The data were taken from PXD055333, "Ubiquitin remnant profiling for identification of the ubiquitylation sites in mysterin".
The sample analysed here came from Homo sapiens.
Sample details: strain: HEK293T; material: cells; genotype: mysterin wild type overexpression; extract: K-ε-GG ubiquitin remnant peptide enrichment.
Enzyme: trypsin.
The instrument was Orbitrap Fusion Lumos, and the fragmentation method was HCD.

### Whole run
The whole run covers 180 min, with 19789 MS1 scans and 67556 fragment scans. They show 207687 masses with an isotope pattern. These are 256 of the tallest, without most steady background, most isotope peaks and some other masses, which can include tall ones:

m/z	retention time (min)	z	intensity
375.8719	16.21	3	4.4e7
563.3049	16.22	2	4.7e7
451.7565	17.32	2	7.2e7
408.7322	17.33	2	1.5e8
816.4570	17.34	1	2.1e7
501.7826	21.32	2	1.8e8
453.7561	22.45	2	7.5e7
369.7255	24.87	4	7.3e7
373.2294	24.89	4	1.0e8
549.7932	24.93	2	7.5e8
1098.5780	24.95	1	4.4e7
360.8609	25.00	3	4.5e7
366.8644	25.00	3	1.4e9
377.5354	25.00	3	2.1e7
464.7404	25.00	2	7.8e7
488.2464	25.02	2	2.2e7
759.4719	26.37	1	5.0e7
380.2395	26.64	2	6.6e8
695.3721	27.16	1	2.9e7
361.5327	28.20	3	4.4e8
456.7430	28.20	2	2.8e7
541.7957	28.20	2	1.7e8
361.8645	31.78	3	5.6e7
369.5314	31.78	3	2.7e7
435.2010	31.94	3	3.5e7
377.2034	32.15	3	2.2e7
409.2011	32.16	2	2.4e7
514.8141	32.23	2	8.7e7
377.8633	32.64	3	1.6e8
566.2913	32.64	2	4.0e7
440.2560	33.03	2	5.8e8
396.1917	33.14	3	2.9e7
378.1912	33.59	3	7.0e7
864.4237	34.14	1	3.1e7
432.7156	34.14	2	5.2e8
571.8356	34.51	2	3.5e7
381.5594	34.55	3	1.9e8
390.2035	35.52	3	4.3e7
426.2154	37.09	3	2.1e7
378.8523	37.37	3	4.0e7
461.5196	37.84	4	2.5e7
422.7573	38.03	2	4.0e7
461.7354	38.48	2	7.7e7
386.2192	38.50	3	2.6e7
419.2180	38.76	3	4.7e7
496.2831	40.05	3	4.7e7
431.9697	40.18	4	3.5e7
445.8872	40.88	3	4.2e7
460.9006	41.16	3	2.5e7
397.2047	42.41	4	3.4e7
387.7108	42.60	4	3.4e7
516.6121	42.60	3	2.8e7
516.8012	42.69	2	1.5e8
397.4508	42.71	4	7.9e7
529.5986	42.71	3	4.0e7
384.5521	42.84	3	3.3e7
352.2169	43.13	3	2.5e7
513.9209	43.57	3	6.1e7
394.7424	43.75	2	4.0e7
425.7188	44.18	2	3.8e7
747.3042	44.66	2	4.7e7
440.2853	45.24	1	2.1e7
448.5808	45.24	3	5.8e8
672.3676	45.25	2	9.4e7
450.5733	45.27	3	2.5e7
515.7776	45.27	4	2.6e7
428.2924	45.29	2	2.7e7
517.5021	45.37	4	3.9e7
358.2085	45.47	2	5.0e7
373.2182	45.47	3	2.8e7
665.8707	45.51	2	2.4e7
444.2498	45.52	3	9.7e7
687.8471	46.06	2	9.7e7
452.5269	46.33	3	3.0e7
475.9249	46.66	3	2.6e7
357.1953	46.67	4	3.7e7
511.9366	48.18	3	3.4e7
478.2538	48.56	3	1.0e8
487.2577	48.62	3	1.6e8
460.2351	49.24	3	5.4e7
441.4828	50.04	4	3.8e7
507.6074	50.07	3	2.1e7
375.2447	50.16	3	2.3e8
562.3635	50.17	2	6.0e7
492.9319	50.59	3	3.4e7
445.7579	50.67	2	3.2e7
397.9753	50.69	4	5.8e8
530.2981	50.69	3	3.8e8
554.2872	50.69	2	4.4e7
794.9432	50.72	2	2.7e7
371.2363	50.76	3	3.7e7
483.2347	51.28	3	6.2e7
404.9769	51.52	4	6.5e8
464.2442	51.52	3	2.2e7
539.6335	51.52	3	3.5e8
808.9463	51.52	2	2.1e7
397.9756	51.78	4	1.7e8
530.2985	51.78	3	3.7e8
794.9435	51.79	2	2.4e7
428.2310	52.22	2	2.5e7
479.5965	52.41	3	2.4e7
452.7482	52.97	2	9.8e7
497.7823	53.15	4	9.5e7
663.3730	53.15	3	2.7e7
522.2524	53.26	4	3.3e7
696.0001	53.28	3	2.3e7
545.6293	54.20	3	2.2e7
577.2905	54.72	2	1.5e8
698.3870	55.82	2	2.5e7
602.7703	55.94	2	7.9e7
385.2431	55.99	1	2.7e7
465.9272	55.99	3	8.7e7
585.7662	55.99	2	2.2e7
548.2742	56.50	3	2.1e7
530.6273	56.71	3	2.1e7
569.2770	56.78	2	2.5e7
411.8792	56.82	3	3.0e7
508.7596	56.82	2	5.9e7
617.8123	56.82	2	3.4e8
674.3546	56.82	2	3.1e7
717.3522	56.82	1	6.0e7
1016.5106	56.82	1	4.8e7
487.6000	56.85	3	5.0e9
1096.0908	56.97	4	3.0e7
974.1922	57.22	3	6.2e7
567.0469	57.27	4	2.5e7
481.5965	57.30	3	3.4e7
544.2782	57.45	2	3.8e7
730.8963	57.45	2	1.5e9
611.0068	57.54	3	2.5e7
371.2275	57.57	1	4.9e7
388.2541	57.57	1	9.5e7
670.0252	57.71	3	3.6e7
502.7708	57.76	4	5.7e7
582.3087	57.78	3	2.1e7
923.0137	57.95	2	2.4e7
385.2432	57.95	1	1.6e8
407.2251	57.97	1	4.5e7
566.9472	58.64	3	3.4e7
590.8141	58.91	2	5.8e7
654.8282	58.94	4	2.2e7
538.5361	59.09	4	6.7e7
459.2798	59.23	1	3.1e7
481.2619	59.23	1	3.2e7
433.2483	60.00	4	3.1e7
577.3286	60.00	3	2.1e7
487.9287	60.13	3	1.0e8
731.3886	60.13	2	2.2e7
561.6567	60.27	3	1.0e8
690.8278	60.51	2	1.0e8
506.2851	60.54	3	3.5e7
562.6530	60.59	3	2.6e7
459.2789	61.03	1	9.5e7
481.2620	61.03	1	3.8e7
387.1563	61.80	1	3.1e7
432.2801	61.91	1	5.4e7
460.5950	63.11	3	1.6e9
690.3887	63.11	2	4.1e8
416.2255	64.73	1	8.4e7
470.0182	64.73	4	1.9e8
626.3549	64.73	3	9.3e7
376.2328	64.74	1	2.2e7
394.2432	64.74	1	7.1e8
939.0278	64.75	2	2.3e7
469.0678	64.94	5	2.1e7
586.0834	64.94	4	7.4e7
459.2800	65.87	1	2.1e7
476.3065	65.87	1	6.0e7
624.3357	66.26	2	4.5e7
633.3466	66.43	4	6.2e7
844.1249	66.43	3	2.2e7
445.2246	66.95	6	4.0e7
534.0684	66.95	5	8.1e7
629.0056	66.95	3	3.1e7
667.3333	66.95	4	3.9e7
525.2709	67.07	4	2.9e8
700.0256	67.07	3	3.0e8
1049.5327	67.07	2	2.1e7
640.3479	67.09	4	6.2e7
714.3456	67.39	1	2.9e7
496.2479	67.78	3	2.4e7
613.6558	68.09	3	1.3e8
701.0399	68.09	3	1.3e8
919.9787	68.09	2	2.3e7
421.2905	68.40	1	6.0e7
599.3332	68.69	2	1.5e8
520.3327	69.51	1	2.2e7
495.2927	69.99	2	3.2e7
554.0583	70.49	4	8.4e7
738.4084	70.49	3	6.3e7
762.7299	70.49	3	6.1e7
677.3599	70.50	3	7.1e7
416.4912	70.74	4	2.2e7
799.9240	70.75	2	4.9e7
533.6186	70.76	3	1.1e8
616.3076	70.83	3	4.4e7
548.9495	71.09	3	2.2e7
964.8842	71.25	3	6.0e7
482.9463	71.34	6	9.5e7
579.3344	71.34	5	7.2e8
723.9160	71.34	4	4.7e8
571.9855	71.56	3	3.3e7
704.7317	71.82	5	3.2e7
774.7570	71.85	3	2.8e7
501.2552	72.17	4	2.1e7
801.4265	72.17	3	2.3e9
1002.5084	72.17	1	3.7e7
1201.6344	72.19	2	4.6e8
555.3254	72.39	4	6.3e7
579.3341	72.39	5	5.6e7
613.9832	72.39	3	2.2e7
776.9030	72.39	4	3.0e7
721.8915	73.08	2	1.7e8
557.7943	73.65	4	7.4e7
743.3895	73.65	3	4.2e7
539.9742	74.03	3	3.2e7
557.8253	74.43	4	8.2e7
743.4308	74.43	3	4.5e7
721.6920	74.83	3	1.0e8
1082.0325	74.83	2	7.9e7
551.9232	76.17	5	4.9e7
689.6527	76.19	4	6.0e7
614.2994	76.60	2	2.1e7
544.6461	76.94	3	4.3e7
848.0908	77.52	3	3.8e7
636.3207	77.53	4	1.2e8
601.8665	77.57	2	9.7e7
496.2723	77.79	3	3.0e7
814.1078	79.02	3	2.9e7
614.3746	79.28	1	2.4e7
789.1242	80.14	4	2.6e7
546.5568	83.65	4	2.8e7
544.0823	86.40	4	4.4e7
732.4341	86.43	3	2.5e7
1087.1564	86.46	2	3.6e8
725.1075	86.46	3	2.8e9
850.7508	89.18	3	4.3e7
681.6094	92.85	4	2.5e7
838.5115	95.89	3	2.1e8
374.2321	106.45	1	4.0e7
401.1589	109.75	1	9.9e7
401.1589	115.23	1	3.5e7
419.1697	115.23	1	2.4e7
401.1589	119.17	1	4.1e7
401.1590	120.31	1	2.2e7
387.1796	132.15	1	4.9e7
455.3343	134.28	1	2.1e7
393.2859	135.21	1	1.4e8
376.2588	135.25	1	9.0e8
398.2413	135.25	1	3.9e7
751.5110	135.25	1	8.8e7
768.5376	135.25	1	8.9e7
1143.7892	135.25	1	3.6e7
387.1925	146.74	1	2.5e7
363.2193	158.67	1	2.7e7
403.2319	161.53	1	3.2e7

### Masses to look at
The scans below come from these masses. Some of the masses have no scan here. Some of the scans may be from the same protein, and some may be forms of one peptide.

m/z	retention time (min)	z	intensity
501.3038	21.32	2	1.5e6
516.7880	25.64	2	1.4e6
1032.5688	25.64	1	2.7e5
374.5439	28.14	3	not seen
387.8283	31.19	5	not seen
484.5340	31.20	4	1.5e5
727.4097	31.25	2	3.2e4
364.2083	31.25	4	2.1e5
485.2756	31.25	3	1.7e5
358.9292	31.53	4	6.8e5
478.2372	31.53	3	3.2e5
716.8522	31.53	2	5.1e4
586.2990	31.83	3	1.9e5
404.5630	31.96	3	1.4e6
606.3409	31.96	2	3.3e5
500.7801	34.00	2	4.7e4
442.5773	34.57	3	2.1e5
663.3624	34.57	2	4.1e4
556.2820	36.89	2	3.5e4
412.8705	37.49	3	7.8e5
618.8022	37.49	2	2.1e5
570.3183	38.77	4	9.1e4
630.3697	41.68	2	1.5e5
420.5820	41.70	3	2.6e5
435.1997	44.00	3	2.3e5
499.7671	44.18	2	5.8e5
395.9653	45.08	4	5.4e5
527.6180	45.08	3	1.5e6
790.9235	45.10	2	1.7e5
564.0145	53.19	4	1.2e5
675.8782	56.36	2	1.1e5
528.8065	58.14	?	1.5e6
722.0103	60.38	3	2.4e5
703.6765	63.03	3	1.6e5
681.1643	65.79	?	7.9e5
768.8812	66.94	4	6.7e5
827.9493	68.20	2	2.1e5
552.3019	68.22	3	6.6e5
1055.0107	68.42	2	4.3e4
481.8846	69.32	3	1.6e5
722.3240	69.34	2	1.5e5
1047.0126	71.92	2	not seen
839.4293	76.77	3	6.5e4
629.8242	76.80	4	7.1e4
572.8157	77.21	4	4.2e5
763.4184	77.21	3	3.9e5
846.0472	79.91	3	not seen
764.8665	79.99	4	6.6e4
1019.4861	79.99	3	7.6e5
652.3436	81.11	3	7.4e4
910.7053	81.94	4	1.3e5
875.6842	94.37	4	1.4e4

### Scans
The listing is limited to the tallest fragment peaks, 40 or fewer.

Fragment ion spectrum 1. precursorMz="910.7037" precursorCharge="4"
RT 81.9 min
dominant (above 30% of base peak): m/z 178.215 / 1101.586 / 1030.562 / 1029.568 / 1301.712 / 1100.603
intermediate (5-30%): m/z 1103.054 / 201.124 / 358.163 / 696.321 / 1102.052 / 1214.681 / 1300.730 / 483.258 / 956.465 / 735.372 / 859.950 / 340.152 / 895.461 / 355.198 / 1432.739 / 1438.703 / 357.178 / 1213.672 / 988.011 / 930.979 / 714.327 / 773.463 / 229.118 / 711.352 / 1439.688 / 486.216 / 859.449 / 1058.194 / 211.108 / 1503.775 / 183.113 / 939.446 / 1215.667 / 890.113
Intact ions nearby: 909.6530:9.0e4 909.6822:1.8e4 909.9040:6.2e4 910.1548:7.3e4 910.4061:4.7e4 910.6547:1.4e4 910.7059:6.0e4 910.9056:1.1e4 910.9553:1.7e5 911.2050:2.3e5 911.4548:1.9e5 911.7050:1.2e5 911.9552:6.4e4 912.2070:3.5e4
Peaks accounted for:
1029.57  y9+
1100.60  y10+ +A
1213.67  y11+ +L
1300.73  y12+ +S
859.45  y17++
895.46  y26+++
229.12  b2+ +EV
358.16  b3+ +E
714.33  b6+ +LNE
956.47  b8+ +LE
1438.70  b12+
211.11  b2-H2O+
340.15  b3-H2O+
696.32  b6-H2O+
939.45  b8-NH3+
711.35  b12-NH3++
201.12  a2+
355.20  internal PEK
357.18  internal ELN
483.26  internal PEKQ
486.22  internal ELNE
859.95  y17++ 13C
1214.68  y11+ 13C
Shortlist:
* EVELNELEPEKQPMNAASGAAMSLAGAEK(+114.04)NGLVK 85%
* EVELNELEPEKQPMNAASGAAMSLAGAEKNGLVK(+114.04) 5%
Positional isomers that this scan does not fully resolve.
Source protein: Amino acid transporter heavy chain SLC3A2 (SLC3A2, P08195)

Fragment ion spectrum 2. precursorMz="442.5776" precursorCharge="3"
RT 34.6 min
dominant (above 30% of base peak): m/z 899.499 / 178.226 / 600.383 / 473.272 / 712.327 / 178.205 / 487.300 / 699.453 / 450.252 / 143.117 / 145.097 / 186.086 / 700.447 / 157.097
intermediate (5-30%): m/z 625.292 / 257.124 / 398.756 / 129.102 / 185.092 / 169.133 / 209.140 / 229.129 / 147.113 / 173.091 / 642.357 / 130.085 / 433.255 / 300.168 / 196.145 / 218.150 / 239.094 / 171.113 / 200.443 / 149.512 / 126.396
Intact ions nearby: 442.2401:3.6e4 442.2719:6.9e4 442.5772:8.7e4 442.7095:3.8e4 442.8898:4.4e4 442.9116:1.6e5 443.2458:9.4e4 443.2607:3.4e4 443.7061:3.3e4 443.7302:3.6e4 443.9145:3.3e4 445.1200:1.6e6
Peaks accounted for:
147.11  y1+ +K
218.15  y2+ +A
473.27  y5+ +PAS
899.50  y8+ +PSK(+114.04)
450.25  y8++
171.11  b2+ +VA
129.10  y1-H2O+
130.09  y1-NH3+
143.12  a2+
186.09  internal AGG
257.12  internal AGGA
Shortlist:
* VAGGAAPSK(+114.04)PASAK 90%
Source protein: Nucleolar and coiled-body phosphoprotein 1 (NOLC1, Q14978)

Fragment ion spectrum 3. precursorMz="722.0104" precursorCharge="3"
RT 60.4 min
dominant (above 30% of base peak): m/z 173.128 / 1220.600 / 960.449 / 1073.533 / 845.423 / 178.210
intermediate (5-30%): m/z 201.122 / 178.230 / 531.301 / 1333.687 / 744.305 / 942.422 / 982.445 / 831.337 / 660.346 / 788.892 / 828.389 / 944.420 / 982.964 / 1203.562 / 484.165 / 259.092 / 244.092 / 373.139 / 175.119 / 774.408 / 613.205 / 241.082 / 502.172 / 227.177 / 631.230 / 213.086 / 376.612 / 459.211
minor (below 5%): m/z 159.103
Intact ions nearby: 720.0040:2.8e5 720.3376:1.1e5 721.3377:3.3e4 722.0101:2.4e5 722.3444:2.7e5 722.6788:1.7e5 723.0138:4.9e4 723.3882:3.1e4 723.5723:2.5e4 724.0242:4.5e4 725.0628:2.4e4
Peaks accounted for:
175.12  y1+ +R
531.30  y3+ +NK(+114.04)
660.35  y4+ +E
845.42  y6+ +GQ
960.45  y7+ +D
1073.53  y8+ +L
1220.60  y9+ +F
1333.69  y10+ +I
788.89  y12++ +DQ
982.45  y15++ +EEE
201.12  b2+ +TV
459.21  b4+ +EE
831.34  b7+ +EDQ
944.42  b8+ +I
828.39  y6-NH3+
1203.56  y9-NH3+
173.13  a2+
241.08  internal EE-H2O
244.09  internal DQ
259.09  internal EE
373.14  internal EDQ
Shortlist:
* TVEEEDQIFLDGQENK(+114.04)R 99%
Source protein: Nuclear envelope pore membrane protein POM 121 (POM121, Q96HA1) (or a close relative)

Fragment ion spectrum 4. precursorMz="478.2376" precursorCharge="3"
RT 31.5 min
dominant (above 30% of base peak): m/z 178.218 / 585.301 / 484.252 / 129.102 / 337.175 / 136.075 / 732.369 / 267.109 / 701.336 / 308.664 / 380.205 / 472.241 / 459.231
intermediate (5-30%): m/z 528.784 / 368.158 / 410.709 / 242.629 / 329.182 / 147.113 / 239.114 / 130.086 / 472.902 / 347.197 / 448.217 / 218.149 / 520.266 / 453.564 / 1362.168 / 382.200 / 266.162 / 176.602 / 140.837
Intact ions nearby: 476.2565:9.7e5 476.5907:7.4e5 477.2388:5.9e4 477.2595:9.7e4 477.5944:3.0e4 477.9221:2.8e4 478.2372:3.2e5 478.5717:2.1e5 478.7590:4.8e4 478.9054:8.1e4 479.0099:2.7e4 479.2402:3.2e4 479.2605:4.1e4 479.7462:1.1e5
Peaks accounted for:
147.11  y1+ +K
218.15  y2+ +A
347.20  y3+ +E
484.25  y4+ +H
242.63  y4++
585.30  y5+ +T
732.37  y6+ +F
448.22  y7++ +Y
380.21  b2+ +HK(+114.04)
701.34  b5+ +GTY
129.10  y1-H2O+
130.09  y1-NH3+
329.18  y3-H2O+
520.27  b4-H2O+
239.11  internal TH
267.11  internal HE
368.16  internal THE
136.08  imm. Y
Shortlist:
* HK(+114.04)GTYFTHEAK 99%
Source protein: Cell adhesion molecule 1 (CADM1, Q9BY67)

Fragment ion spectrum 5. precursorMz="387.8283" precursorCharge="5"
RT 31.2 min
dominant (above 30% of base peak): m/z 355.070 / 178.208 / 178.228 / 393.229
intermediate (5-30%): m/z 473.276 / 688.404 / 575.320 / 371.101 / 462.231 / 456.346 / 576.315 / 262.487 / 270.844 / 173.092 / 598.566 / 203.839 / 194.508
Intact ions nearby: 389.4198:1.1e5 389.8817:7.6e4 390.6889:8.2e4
Peaks accounted for:
473.28  y5+
688.40  y7+ +SK
393.23  y8++ +P
262.49  y8+++
Shortlist:
* K(+114.04)KPQKVAGGAAPSKPASAK 25%
* KK(+114.04)PQKVAGGAAPSKPASAK 20%
* KKPQK(+114.04)VAGGAAPSKPASAK 15%
Positional isomers that this scan does not fully resolve.
Source protein: Nucleolar and coiled-body phosphoprotein 1 (NOLC1, Q14978), if the peptide is right

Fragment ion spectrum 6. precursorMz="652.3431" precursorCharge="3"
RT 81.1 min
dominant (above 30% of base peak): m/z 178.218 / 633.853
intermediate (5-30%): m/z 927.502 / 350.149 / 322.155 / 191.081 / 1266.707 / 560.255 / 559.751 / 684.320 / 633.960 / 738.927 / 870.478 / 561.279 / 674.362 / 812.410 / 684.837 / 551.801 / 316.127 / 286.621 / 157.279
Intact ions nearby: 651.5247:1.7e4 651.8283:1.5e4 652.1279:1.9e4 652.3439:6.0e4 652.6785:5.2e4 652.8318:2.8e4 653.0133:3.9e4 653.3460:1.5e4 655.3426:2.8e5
Peaks accounted for:
561.28  y4+
674.36  y5+ +L
870.48  y7+ +PV
927.50  y8+ +G
1266.71  y10+ +PK(+114.04)
633.85  y10++
738.93  y12++ +PI
350.15  b2+ +YW
322.16  a2+
316.13  internal WE
Shortlist:
* YWEPIPK(+114.04)GPVLWEAR 99%
Source protein: Nurim (NRM, Q8IXM6)

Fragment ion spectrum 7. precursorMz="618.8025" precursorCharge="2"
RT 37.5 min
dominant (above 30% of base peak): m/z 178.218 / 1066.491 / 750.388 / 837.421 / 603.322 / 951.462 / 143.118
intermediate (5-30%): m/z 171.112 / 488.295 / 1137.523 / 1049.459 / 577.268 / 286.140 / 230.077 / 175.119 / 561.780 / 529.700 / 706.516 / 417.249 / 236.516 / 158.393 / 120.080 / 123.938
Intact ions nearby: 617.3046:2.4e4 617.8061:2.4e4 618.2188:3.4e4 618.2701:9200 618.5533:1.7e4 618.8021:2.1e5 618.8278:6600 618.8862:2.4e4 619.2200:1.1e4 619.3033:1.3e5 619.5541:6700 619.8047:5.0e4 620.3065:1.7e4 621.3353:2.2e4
Peaks accounted for:
175.12  y1+ +R
488.30  y3+ +AK(+114.04)
603.32  y4+ +D
750.39  y5+ +F
837.42  y6+ +S
951.46  y7+ +N
1066.49  y8+ +D
1137.52  y9+ +A
171.11  b2+ +VA
286.14  b3+ +D
1049.46  y8-NH3+
143.12  a2+
230.08  internal DN
120.08  imm. F
Shortlist:
* VADNSFDAK(+114.04)R 99%
Source protein: Nucleolar and coiled-body phosphoprotein 1 (NOLC1, Q14978)

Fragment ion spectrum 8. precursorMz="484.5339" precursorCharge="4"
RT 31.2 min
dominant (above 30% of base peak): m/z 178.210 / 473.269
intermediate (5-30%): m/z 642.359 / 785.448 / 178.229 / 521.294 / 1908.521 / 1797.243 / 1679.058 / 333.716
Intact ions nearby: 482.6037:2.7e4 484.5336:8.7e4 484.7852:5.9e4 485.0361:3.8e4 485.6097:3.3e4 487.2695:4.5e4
Peaks accounted for:
473.27  y5+
785.45  y8+ +PSK
521.29  y12++
Shortlist:
* K(+114.04)KPQKVAGGAAPSKPASAK 20%
* KK(+114.04)PQKVAGGAAPSKPASAK 20%
* KKPQK(+114.04)VAGGAAPSKPASAK 20%
Positional isomers that this scan does not fully resolve.
Source protein: Nucleolar and coiled-body phosphoprotein 1 (NOLC1, Q14978), if the peptide is right

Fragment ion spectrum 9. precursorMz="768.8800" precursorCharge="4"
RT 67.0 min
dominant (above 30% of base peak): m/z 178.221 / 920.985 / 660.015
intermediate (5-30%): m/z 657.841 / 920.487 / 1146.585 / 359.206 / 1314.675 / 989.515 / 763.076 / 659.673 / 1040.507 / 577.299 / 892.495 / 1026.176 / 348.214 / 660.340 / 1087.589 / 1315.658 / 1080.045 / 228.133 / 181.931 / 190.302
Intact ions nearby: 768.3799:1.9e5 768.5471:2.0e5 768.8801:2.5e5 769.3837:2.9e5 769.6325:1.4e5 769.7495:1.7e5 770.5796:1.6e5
Peaks accounted for:
359.21  y3+ +PSR
1146.59  y11+
1314.68  y13+ +PA
657.84  y13++
1040.51  b9+
228.13  y4-NH3++
Shortlist:
* QEIQEGQINIAMASASSPASSGGSGK(+114.04)LPSR 60%
Source protein: BRCA1-associated protein (BRAP, Q7Z569), if the peptide is right

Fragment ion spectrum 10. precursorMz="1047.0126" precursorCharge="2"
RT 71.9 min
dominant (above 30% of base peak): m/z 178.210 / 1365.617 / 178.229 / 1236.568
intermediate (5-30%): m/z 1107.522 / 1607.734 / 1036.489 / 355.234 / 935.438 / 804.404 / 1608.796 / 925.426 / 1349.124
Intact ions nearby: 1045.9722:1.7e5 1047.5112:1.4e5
Peaks accounted for:
804.40  y7+
935.44  y8+ +M
1036.49  y9+ +T
1107.52  y10+ +A
1236.57  y11+ +E
1365.62  y12+ +E
1607.73  y13+ +K(+114.04)
355.23  b3+ +LLQ
925.43  y15-NH3++
Shortlist:
* LLQMK(+114.04)EEATMANEALMR 99%
Source protein: Merlin (NF2, P35240)

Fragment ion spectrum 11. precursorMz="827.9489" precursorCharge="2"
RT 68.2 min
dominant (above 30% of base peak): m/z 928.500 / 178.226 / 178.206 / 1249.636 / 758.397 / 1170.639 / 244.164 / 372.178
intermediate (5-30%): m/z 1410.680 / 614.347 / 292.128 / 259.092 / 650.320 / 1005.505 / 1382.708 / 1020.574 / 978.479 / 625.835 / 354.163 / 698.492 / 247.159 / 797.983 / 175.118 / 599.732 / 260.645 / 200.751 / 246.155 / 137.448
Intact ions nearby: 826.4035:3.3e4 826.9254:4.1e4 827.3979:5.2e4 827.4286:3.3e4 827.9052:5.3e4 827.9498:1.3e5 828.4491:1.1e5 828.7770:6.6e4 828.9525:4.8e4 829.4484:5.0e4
Peaks accounted for:
175.12  y1+ +R
614.35  y5+
758.40  y7+ +GS
928.50  y9+ +VA
1170.64  y10+ +K(+114.04)
259.09  b2+ +EE
372.18  b3+ +L
354.16  b3-H2O+
Shortlist:
* EELLK(+114.04)VAGSPGWVR 99%
Source protein: Amino acid transporter heavy chain SLC3A2 (SLC3A2, P08195)

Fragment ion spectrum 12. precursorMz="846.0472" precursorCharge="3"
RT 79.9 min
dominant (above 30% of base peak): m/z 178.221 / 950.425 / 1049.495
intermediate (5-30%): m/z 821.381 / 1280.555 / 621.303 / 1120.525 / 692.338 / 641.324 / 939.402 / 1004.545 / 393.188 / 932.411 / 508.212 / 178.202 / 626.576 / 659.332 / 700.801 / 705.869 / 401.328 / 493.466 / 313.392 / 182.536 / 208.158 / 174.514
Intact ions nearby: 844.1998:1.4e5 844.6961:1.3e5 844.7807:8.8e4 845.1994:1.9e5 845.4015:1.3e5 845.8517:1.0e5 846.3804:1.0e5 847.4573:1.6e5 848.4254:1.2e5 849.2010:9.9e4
Peaks accounted for: none made
Shortlist: not identified

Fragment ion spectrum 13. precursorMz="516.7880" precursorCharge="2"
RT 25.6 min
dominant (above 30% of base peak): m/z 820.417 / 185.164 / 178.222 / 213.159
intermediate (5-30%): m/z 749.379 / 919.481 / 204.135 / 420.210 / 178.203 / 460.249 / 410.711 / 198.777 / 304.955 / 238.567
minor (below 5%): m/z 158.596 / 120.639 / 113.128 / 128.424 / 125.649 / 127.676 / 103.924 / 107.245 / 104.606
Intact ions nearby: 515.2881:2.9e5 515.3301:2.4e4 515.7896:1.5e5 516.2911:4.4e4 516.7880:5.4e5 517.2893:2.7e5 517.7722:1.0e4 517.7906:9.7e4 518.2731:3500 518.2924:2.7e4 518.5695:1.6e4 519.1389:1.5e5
Peaks accounted for:
204.14  y2+ +GK
420.21  y4+ +TD
749.38  y6+ +SK(+114.04)
820.42  y7+ +A
410.71  y7++
919.48  y8+ +V
460.25  y8++
213.16  b2+ +LV
185.16  a2+
Shortlist:
* LVASK(+114.04)TDGK 99%
Source protein: BRCA1-associated protein (BRAP, Q7Z569)

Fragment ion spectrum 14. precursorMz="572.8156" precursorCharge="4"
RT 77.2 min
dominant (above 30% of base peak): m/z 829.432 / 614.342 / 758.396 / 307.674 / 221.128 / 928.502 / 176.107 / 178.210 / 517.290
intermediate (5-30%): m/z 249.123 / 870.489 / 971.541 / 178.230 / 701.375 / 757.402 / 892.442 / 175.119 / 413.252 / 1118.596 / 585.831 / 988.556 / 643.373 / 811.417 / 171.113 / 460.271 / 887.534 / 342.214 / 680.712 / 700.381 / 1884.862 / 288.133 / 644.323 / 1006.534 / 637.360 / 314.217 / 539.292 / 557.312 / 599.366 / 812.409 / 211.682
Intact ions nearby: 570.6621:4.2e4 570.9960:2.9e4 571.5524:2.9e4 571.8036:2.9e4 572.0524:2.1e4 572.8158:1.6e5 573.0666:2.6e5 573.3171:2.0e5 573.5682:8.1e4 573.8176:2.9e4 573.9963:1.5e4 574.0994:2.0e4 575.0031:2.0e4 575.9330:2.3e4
Relative to scan 11, this peptide measures about 633.35 Da heavier. The peaks in common include that scan's y1+, y5+, y7+ and y9+. Moved by the same mass: scan 11's b2+ to 892.44 (b8+ here).
Peaks accounted for:
175.12  y1+ +R
460.27  y3+ +WV
517.29  y4+ +G
614.34  y5+ +P
307.67  y5++
701.38  y6+ +S
758.40  y7+ +G
829.43  y8+ +A
928.50  y9+ +V
585.83  y10++ +K(+114.04)
680.71  y18+++
249.12  b2+ +FT
892.44  b8+
1118.60  b10+ +LL
811.42  y8-H2O+
812.41  y8-NH3+
288.13  b3-H2O+
221.13  a2+
171.11  internal GL
314.22  internal K(+114.04)V-CO
342.21  internal K(+114.04)V
413.25  internal K(+114.04)VA
Shortlist:
* FTGLSKEELLK(+114.04)VAGSPGWVR 99%
Source protein: Amino acid transporter heavy chain SLC3A2 (SLC3A2, P08195)

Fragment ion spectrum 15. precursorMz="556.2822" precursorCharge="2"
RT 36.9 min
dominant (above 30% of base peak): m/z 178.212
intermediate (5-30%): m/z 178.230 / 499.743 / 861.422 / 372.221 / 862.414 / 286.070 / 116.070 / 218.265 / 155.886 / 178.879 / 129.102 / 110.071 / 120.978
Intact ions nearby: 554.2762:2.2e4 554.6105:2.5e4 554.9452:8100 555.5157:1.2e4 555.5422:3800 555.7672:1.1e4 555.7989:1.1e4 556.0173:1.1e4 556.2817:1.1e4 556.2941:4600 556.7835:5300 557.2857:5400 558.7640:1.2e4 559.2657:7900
Peaks accounted for:
372.22  y4+
861.42  y9+
499.74  y10++ +H
129.10  y1-H2O+
110.07  imm. H
Shortlist:
* IHEATGMPAGK 90%
Source protein: Splicing factor 3A subunit 1 (SF3A1, Q15459)

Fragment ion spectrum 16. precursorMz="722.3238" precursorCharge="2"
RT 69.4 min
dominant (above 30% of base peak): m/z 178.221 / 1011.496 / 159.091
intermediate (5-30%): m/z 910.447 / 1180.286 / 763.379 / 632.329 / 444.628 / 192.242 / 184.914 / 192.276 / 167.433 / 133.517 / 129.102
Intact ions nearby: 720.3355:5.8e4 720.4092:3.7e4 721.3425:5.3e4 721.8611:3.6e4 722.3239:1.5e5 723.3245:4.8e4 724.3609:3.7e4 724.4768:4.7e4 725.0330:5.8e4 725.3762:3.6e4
Peaks accounted for:
632.33  y4+
763.38  y5+ +M
910.45  y6+ +F
1011.50  y7+ +T
129.10  y1-H2O+
159.09  imm. W
Shortlist:
* DMWTFMK(+114.04)ENK 85%
Source protein: Zinc finger CCCH domain-containing protein 7B (ZC3H7B, Q9UGR2)

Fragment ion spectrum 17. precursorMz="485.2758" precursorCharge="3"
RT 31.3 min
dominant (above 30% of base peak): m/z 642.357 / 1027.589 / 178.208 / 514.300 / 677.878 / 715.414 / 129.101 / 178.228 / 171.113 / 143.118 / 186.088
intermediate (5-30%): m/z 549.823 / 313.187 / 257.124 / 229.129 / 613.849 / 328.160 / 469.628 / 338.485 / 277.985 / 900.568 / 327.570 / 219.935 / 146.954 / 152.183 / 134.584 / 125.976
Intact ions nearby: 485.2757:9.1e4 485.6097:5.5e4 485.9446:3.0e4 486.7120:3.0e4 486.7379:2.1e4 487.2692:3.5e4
Relative to scan 2, the neutral mass is about 128.09 Da heavier. Recurring here: scan 2's b2+. Moved by the same mass, divided by the ion's charge: scan 2's y8+ to 1027.59 (y9+ here), y8++ to 514.30 (y9++ here).
Peaks accounted for:
715.41  y6+
1027.59  y9+ +PSK
514.30  y9++
549.82  y10++ +A
613.85  y12++ +GA
642.36  y13++ +G
677.88  y14++ +A
171.11  b2+ +VA
129.10  y1-H2O+
143.12  a2+
186.09  internal AGG
257.12  internal AGGA
313.19  internal PSK
Shortlist:
* VAGGAAPSKPASAK(+114.04)K 85%
Source protein: Nucleolar and coiled-body phosphoprotein 1 (NOLC1, Q14978)

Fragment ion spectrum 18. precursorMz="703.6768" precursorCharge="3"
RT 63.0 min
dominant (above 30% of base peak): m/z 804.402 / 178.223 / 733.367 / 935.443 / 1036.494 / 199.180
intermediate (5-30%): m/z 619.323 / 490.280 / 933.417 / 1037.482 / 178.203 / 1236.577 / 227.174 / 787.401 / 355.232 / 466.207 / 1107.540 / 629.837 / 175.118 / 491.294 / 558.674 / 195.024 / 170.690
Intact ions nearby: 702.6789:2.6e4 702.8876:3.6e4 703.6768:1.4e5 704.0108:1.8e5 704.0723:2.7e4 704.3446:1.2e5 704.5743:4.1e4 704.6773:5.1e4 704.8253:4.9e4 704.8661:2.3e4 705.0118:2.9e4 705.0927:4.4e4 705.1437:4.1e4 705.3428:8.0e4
Against scan 10, this peptide measures about 16.00 Da heavier. Recurring here: scan 10's b3+, y7+, y8+, y9+, y10+ and y11+.
Peaks accounted for:
175.12  y1+ +R
490.28  y4+ +ALM
619.32  y5+ +E
733.37  y6+ +N
804.40  y7+ +A
935.44  y8+ +M
1036.49  y9+ +T
1107.54  y10+ +A
1236.58  y11+ +E
227.17  b2+ +LL
355.23  b3+ +Q
933.42  y15-NH3++
199.18  a2+
Shortlist:
* LLQM(+15.99)K(+114.04)EEATMANEALMR 99%
Source protein: Merlin (NF2, P35240)

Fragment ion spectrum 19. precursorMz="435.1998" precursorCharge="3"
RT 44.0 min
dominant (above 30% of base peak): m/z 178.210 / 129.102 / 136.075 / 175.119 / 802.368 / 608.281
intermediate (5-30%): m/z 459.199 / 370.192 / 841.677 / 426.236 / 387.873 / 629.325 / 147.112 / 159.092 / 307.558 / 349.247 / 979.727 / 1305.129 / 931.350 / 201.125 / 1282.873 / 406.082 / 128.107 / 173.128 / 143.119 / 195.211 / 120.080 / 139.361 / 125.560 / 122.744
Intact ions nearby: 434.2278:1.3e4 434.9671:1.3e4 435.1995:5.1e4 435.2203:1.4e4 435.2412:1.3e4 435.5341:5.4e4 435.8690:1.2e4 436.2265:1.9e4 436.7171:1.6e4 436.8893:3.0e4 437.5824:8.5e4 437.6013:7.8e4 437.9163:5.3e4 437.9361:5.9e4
Peaks accounted for:
175.12  y1+ +R
608.28  y6+
802.37  y8+ +GH
459.20  y9++ +D
201.13  b2+ +VT
173.13  a2+
159.09  imm. W
Shortlist:
* VTWDGHSGSMAR 90%
Source protein: Splicing factor 3A subunit 1 (SF3A1, Q15459)

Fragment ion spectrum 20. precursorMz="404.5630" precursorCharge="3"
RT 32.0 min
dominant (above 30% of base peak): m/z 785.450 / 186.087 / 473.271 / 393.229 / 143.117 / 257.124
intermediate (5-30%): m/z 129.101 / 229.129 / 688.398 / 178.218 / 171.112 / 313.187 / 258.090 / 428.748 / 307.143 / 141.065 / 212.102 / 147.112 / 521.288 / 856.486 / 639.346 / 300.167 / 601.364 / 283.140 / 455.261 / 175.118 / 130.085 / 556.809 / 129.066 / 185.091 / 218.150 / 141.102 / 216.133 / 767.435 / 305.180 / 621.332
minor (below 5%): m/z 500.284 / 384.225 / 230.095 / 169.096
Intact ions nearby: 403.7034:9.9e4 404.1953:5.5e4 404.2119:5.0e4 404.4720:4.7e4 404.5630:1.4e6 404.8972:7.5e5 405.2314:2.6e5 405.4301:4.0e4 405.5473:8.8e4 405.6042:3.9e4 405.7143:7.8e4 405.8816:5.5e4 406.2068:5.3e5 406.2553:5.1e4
Against scan 2, the neutral mass is about 114.04 Da lighter. Shared peaks include scan 2's b2+, y1+, y2+ and y5+. Moved by the same mass, divided by the ion's charge: scan 2's y8+ to 785.45, y8++ to 393.23.
Peaks accounted for:
147.11  y1+ +K
218.15  y2+ +A
305.18  y3+ +S
473.27  y5+ +PA
601.36  y6+ +K
688.40  y7+ +S
785.45  y8+ +P
393.23  y8++
856.49  y9+ +A
428.75  y9++
521.29  y12++ +GGA
556.81  y13++ +A
171.11  b2+ +VA
129.10  y1-H2O+
130.09  y1-NH3+
455.26  y5-H2O+
767.44  y8-H2O+
384.23  y8-H2O++
143.12  a2+
129.07  internal AG
141.10  internal AP-CO
169.10  internal AP
185.09  internal PS
186.09  internal AGG
216.13  internal SK
257.12  internal AGGA
313.19  internal PSK
Shortlist:
* VAGGAAPSKPASAK 99%
Source protein: Nucleolar and coiled-body phosphoprotein 1 (NOLC1, Q14978)

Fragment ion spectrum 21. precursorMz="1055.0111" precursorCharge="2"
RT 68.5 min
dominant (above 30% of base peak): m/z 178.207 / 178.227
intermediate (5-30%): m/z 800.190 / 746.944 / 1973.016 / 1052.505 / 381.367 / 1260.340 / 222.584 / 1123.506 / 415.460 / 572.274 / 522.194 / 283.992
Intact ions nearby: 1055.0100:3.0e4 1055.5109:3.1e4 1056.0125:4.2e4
Peaks accounted for:
1052.51  y9+
1123.51  y10+ +A
Shortlist:
* LLQMK(+114.04)EEATM(+15.99)ANEALMR 30%
* LLQMK(+114.04)EEATMANEALM(+15.99)R 25%
Positional isomers that this scan does not fully resolve.
Source protein: Merlin (NF2, P35240), if the peptide is right

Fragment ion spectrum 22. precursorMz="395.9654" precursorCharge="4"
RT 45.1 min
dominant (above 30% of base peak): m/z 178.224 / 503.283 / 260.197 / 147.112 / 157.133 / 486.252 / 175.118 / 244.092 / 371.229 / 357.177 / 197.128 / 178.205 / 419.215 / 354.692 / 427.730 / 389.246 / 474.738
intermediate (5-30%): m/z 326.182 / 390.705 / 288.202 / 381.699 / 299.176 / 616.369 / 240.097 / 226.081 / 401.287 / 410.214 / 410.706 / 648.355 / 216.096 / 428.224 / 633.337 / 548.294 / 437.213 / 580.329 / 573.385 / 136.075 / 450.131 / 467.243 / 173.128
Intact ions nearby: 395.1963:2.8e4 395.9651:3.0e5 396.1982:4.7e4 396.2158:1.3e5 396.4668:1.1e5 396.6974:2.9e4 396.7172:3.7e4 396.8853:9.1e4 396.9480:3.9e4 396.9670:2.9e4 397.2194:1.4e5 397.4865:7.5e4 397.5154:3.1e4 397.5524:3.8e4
Peaks accounted for:
147.11  y1+ +K
260.20  y2+ +L
389.25  y3+ +E
503.28  y4+ +N
616.37  y5+ +L
467.24  b3+ +SK(+114.04)H
580.33  b4+ +L
354.69  b5++ +Q
419.22  b6++ +E
371.23  y3-H2O+
486.25  y4-NH3+
428.22  y7-H2O++
410.21  b6-H2O++
410.71  b6-NH3++
474.74  b7-NH3++
216.10  internal NE-CO
226.08  internal NE-H2O
244.09  internal NE
357.18  internal LNE
Shortlist:
* SK(+114.04)HLQEQLNELK 99%
Source protein: Merlin (NF2, P35240)

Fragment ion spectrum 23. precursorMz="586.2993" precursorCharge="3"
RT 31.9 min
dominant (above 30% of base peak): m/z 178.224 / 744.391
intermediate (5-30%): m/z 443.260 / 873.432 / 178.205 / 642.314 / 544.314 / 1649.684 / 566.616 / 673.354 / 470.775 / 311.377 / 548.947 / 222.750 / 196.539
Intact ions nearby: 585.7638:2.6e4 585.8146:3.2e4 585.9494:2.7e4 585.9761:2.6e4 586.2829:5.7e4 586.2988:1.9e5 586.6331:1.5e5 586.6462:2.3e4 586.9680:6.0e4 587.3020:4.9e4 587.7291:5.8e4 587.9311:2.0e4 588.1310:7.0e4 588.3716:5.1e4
Peaks accounted for:
443.26  y4+
544.31  y5+ +T
673.35  y6+ +E
744.39  y7+ +A
873.43  y8+ +E
642.31  b6+
Shortlist:
* KQNEAAK(+114.04)EAETPQAK 85%
* K(+114.04)QNEAAKEAETPQAK 5%
Positional isomers that this scan does not fully resolve.
Source protein: Nucleolar and coiled-body phosphoprotein 1 (NOLC1, Q14978)

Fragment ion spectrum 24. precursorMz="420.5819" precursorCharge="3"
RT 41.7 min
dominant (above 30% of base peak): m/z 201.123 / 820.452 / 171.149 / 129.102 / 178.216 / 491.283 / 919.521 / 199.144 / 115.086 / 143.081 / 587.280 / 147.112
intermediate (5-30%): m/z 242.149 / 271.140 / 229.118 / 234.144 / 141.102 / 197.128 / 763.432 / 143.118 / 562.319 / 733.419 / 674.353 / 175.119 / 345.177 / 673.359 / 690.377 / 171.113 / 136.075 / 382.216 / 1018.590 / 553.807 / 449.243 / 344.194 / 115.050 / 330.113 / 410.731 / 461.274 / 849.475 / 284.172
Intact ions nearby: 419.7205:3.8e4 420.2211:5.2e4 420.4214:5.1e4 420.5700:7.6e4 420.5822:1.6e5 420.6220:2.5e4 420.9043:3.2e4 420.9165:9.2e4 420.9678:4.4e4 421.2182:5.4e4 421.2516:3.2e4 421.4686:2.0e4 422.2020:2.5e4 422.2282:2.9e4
Peaks accounted for:
147.11  y1+ +K
491.28  y5+
733.42  y6+ +K(+114.04)
820.45  y7+ +S
410.73  y7++
919.52  y8+ +V
1018.59  y9+ +V
143.08  b2+ +AA
242.15  b3+ +V
129.10  y1-H2O+
115.09  a2+
345.18  internal SGSL
Shortlist:
* AAVVVSK(+114.04)SGSLK 99%
Source protein: Nucleolar and coiled-body phosphoprotein 1 (NOLC1, Q14978)

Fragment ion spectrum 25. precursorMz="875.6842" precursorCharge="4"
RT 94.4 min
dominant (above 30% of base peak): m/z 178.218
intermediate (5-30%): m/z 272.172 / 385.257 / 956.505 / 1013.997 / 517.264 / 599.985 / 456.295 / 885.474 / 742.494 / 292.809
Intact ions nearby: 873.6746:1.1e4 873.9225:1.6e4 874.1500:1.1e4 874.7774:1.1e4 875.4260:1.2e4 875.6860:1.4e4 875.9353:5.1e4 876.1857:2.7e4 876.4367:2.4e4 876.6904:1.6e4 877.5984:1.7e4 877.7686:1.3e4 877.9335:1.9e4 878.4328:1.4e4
Peaks accounted for:
272.17  y2+ +PR
385.26  y3+ +L
456.30  y4+ +A
885.47  y8+
956.51  y9+ +A
Shortlist:
* EK(+114.04)DYKQALVQYMEGLNVADYAASDQVALPR 30%
* EKDYK(+114.04)QALVQYMEGLNVADYAASDQVALPR 30%
Positional isomers that this scan does not fully resolve.
Source protein: Zinc finger CCCH domain-containing protein 7B (ZC3H7B, Q9UGR2), if the peptide is right

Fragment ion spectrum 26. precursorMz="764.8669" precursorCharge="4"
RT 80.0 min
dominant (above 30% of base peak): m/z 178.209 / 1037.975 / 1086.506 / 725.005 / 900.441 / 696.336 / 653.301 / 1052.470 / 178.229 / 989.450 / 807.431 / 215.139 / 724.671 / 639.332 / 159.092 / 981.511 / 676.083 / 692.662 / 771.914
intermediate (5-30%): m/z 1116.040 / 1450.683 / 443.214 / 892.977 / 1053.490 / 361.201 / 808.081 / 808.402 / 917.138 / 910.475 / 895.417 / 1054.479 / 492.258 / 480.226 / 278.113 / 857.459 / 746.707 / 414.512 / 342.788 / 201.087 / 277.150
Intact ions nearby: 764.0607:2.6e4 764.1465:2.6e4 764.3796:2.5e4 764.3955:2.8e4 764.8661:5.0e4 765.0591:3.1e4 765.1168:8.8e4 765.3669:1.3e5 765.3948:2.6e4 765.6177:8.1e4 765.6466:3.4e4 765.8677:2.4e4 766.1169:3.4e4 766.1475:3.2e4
Peaks accounted for:
361.20  y2+ +WR
653.30  y4+ +YE
1052.47  y8+
696.34  y10++ +PK(+114.04)
989.45  y16++
1037.98  y17++ +P
1086.51  y18++ +P
724.67  y18+++
443.21  b4+
1450.68  b13+
639.33  b6-H2O+
215.14  a2+
201.09  internal AE
159.09  imm. W
725.01  y18+++ 13C
Shortlist:
* ELAEITLDPPPNC(+57.02)SAGPK(+114.04)GDNIYEWR 90%
Source protein: Ubiquitin-conjugating enzyme E2 E3 (UBE2E3, Q969T4) (or a close relative)

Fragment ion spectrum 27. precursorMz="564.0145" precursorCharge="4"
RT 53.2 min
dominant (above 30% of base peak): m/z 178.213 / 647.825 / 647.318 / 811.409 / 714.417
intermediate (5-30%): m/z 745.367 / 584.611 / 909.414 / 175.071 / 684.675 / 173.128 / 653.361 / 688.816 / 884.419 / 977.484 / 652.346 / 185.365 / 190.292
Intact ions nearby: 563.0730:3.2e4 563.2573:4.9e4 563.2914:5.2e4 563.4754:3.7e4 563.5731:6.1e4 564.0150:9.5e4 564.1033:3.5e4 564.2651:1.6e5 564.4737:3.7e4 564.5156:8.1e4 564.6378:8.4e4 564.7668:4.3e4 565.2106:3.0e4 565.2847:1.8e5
Peaks accounted for:
909.41  y7+
647.32  y10++ +AAK(+114.04)
884.42  y14++
977.48  y16++ +SV
175.07  a2+
647.83  y10++ 13C
Shortlist:
* DSPSVC(+57.02)SNLAAK(+114.04)HSFYNNK 55%
Source protein: Zinc finger CCCH domain-containing protein 7B (ZC3H7B, Q9UGR2), if the peptide is right

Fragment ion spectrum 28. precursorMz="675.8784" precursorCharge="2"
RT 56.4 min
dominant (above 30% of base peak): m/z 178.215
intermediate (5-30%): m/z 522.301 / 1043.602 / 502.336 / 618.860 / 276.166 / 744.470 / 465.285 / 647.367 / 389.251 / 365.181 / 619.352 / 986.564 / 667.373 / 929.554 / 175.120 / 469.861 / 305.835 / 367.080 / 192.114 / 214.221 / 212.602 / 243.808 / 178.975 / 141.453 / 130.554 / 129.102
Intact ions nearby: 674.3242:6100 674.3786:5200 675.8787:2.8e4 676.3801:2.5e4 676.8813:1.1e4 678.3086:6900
Peaks accounted for:
175.12  y1+ +R
276.17  y2+ +T
389.25  y3+ +L
502.34  y4+ +L
744.47  y5+ +K(+114.04)
929.55  y7+ +GQ
465.29  y7++
986.56  y8+ +G
1043.60  y9+ +G
522.30  y9++
365.18  b4+
667.37  precursor-NH3++
Shortlist:
* (-17.03)-QPVGGGQK(+114.04)LLTR 99%
Source protein: Nucleolar and coiled-body phosphoprotein 1 (NOLC1, Q14978)

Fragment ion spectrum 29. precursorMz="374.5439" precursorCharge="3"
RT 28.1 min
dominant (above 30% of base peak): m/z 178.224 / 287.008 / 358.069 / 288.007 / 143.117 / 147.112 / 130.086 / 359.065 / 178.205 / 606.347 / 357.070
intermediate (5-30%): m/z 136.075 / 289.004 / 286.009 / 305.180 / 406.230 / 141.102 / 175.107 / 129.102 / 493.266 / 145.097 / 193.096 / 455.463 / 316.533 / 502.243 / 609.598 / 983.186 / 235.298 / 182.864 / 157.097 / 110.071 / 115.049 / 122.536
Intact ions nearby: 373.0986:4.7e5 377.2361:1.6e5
Peaks accounted for:
147.11  y1+ +K
305.18  y3+ +SA
406.23  y4+ +T
493.27  y5+ +S
606.35  y6+ +L
129.10  y1-H2O+
130.09  y1-NH3+
175.11  a2+
Shortlist:
* TTAK(+114.04)LSTSAK 99%
Source protein: Ubiquitin-conjugating enzyme E2 E3 (UBE2E3, Q969T4)

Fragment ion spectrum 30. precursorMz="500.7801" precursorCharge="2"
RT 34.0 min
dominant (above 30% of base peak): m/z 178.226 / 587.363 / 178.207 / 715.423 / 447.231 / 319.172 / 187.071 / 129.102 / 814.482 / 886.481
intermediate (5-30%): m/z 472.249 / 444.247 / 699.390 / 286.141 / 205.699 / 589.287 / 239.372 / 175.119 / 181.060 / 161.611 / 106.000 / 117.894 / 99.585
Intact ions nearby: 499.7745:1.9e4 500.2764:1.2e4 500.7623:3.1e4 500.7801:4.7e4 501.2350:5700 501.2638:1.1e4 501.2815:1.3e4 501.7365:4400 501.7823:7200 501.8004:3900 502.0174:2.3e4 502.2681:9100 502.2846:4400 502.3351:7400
Peaks accounted for:
175.12  y1+ +R
587.36  y4+ +AVK(+114.04)
715.42  y5+ +Q
814.48  y6+ +V
187.07  b2+ +DA
286.14  b3+ +V
Shortlist:
* DAVQAVK(+114.04)R 99%
Source protein: Protein odr-4 homolog (ODR4, Q5SWX8)

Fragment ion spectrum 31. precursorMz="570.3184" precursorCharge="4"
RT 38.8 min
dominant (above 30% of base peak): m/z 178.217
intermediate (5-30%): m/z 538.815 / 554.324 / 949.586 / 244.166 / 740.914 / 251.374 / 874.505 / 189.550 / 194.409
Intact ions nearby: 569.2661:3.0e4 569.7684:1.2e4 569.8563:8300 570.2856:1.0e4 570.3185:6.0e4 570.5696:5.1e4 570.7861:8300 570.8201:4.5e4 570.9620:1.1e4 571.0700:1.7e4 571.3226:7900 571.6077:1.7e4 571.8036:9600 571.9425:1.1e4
Peaks accounted for:
244.17  y2+ +PK
554.32  y6+
949.59  y10+
740.91  y14++
874.51  y17++ +PAV
Shortlist:
* NSSNKPAVTTK(+114.04)SPAVKPAAAPK 50%
Source protein: Nucleolar and coiled-body phosphoprotein 1 (NOLC1, Q14978), if the peptide is right

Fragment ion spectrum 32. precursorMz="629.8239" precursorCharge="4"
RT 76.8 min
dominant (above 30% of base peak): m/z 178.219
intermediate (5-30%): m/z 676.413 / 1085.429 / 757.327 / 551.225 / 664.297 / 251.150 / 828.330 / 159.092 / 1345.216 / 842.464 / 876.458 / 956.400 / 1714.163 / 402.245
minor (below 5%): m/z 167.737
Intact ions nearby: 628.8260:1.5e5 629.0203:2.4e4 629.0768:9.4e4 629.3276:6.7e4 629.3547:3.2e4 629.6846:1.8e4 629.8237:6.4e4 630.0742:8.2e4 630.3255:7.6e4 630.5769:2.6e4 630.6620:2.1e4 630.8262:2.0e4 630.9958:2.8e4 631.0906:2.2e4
Peaks accounted for:
551.23  y4+
828.33  y6+ +NY
1085.43  y8+ +EQ
757.33  y10++ +WK(+114.04)
251.15  b2+ +LH
676.41  b6+
159.09  imm. W
Shortlist:
* LHQLLALTLWK(+114.04)EQNYC(+57.02)ESR 90%
Source protein: Golgi to ER traffic protein 4 homolog (GET4, Q7L5D6)

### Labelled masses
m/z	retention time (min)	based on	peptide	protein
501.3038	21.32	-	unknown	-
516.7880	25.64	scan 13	LVASK(+114.04)TDGK	BRAP
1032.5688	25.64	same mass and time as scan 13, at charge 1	LVASK(+114.04)TDGK	BRAP
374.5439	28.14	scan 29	TTAK(+114.04)LSTSAK	UBE2E3
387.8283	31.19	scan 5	K(+114.04)KPQKVAGGAAPSKPASAK (only a guess)	NOLC1, if the peptide is right
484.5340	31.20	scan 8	K(+114.04)KPQKVAGGAAPSKPASAK (only a guess)	NOLC1, if the peptide is right
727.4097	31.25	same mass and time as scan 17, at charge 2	VAGGAAPSKPASAK(+114.04)K	NOLC1
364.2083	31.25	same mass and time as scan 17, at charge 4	VAGGAAPSKPASAK(+114.04)K	NOLC1
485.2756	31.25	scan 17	VAGGAAPSKPASAK(+114.04)K	NOLC1
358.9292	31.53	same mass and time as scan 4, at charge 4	HK(+114.04)GTYFTHEAK	CADM1
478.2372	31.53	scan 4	HK(+114.04)GTYFTHEAK	CADM1
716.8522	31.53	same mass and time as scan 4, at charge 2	HK(+114.04)GTYFTHEAK	CADM1
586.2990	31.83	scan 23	KQNEAAK(+114.04)EAETPQAK (site uncertain)	NOLC1
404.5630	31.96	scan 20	VAGGAAPSKPASAK	NOLC1
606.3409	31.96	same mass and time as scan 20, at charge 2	VAGGAAPSKPASAK	NOLC1
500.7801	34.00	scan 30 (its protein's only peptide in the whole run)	DAVQAVK(+114.04)R	ODR4 (rests on one peptide)
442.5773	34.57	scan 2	VAGGAAPSK(+114.04)PASAK	NOLC1
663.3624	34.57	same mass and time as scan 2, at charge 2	VAGGAAPSK(+114.04)PASAK	NOLC1
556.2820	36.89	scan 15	IHEATGMPAGK	SF3A1
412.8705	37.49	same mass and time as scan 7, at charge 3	VADNSFDAK(+114.04)R	NOLC1
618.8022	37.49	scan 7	VADNSFDAK(+114.04)R	NOLC1
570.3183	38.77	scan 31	NSSNKPAVTTK(+114.04)SPAVKPAAAPK (uncertain)	NOLC1, if the peptide is right
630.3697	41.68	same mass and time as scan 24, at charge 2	AAVVVSK(+114.04)SGSLK	NOLC1
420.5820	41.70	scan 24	AAVVVSK(+114.04)SGSLK	NOLC1
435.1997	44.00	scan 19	VTWDGHSGSMAR	SF3A1
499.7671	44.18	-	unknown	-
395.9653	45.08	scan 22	SK(+114.04)HLQEQLNELK	NF2
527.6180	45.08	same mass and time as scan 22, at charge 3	SK(+114.04)HLQEQLNELK	NF2
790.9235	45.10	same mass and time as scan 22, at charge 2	SK(+114.04)HLQEQLNELK	NF2
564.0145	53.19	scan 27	DSPSVC(+57.02)SNLAAK(+114.04)HSFYNNK (uncertain)	ZC3H7B, if the peptide is right
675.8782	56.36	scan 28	(-17.03)-QPVGGGQK(+114.04)LLTR	NOLC1
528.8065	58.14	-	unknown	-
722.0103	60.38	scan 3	TVEEEDQIFLDGQENK(+114.04)R	POM121 (or a close relative)
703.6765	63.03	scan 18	LLQM(+15.99)K(+114.04)EEATMANEALMR	NF2
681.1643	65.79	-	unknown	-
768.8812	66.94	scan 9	QEIQEGQINIAMASASSPASSGGSGK(+114.04)LPSR (uncertain)	BRAP, if the peptide is right
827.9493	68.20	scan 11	EELLK(+114.04)VAGSPGWVR	SLC3A2
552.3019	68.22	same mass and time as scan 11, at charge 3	EELLK(+114.04)VAGSPGWVR	SLC3A2
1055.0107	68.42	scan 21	LLQMK(+114.04)EEATM(+15.99)ANEALMR (only a guess)	NF2, if the peptide is right
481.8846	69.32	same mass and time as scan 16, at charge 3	DMWTFMK(+114.04)ENK	ZC3H7B
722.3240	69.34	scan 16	DMWTFMK(+114.04)ENK	ZC3H7B
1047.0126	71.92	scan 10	LLQMK(+114.04)EEATMANEALMR	NF2
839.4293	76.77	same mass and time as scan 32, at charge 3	LHQLLALTLWK(+114.04)EQNYC(+57.02)ESR	GET4
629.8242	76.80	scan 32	LHQLLALTLWK(+114.04)EQNYC(+57.02)ESR	GET4
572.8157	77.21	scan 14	FTGLSKEELLK(+114.04)VAGSPGWVR	SLC3A2
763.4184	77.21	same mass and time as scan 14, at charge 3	FTGLSKEELLK(+114.04)VAGSPGWVR	SLC3A2
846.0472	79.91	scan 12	unknown	-
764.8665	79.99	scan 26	ELAEITLDPPPNC(+57.02)SAGPK(+114.04)GDNIYEWR	UBE2E3 (or a close relative)
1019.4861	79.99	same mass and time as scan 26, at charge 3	ELAEITLDPPPNC(+57.02)SAGPK(+114.04)GDNIYEWR	UBE2E3 (or a close relative)
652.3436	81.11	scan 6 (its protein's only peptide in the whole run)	YWEPIPK(+114.04)GPVLWEAR	NRM (rests on one peptide)
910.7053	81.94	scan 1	EVELNELEPEKQPMNAASGAAMSLAGAEK(+114.04)NGLVK (site uncertain)	SLC3A2
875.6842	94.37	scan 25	EK(+114.04)DYKQALVQYMEGLNVADYAASDQVALPR (only a guess)	ZC3H7B, if the peptide is right

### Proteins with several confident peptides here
- Scans 1, 11 and 14: 3 peptides of Amino acid transporter heavy chain SLC3A2 (SLC3A2, P08195). These scans cover residues 112-145 and 161-180 of its 630 residues.
- Scans 2, 7, 17, 20, 23, 24 and 28: 6 peptides of Nucleolar and coiled-body phosphoprotein 1 (NOLC1, Q14978). These scans cover residues 408-419, 497-511, 573-584, 587-601 and 639-648 of its 699 residues. Scans 5, 8 and 31 may belong here too.
- Scans 10, 18 and 22: 2 peptides of Merlin (NF2, P35240). These scans cover residues 360-376 and 532-543 of its 595 residues. Scan 21 may belong here too.
- Scans 15 and 19: 2 peptides of Splicing factor 3A subunit 1 (SF3A1, Q15459). These scans cover residues 500-511 and 744-754 of its 793 residues.
- Scans 26 and 29: 2 peptides of Ubiquitin-conjugating enzyme E2 E3 (UBE2E3, Q969T4). These scans cover residues 55-64 and 69-94 of its 207 residues. 1 of the peptides could also come from a close relative.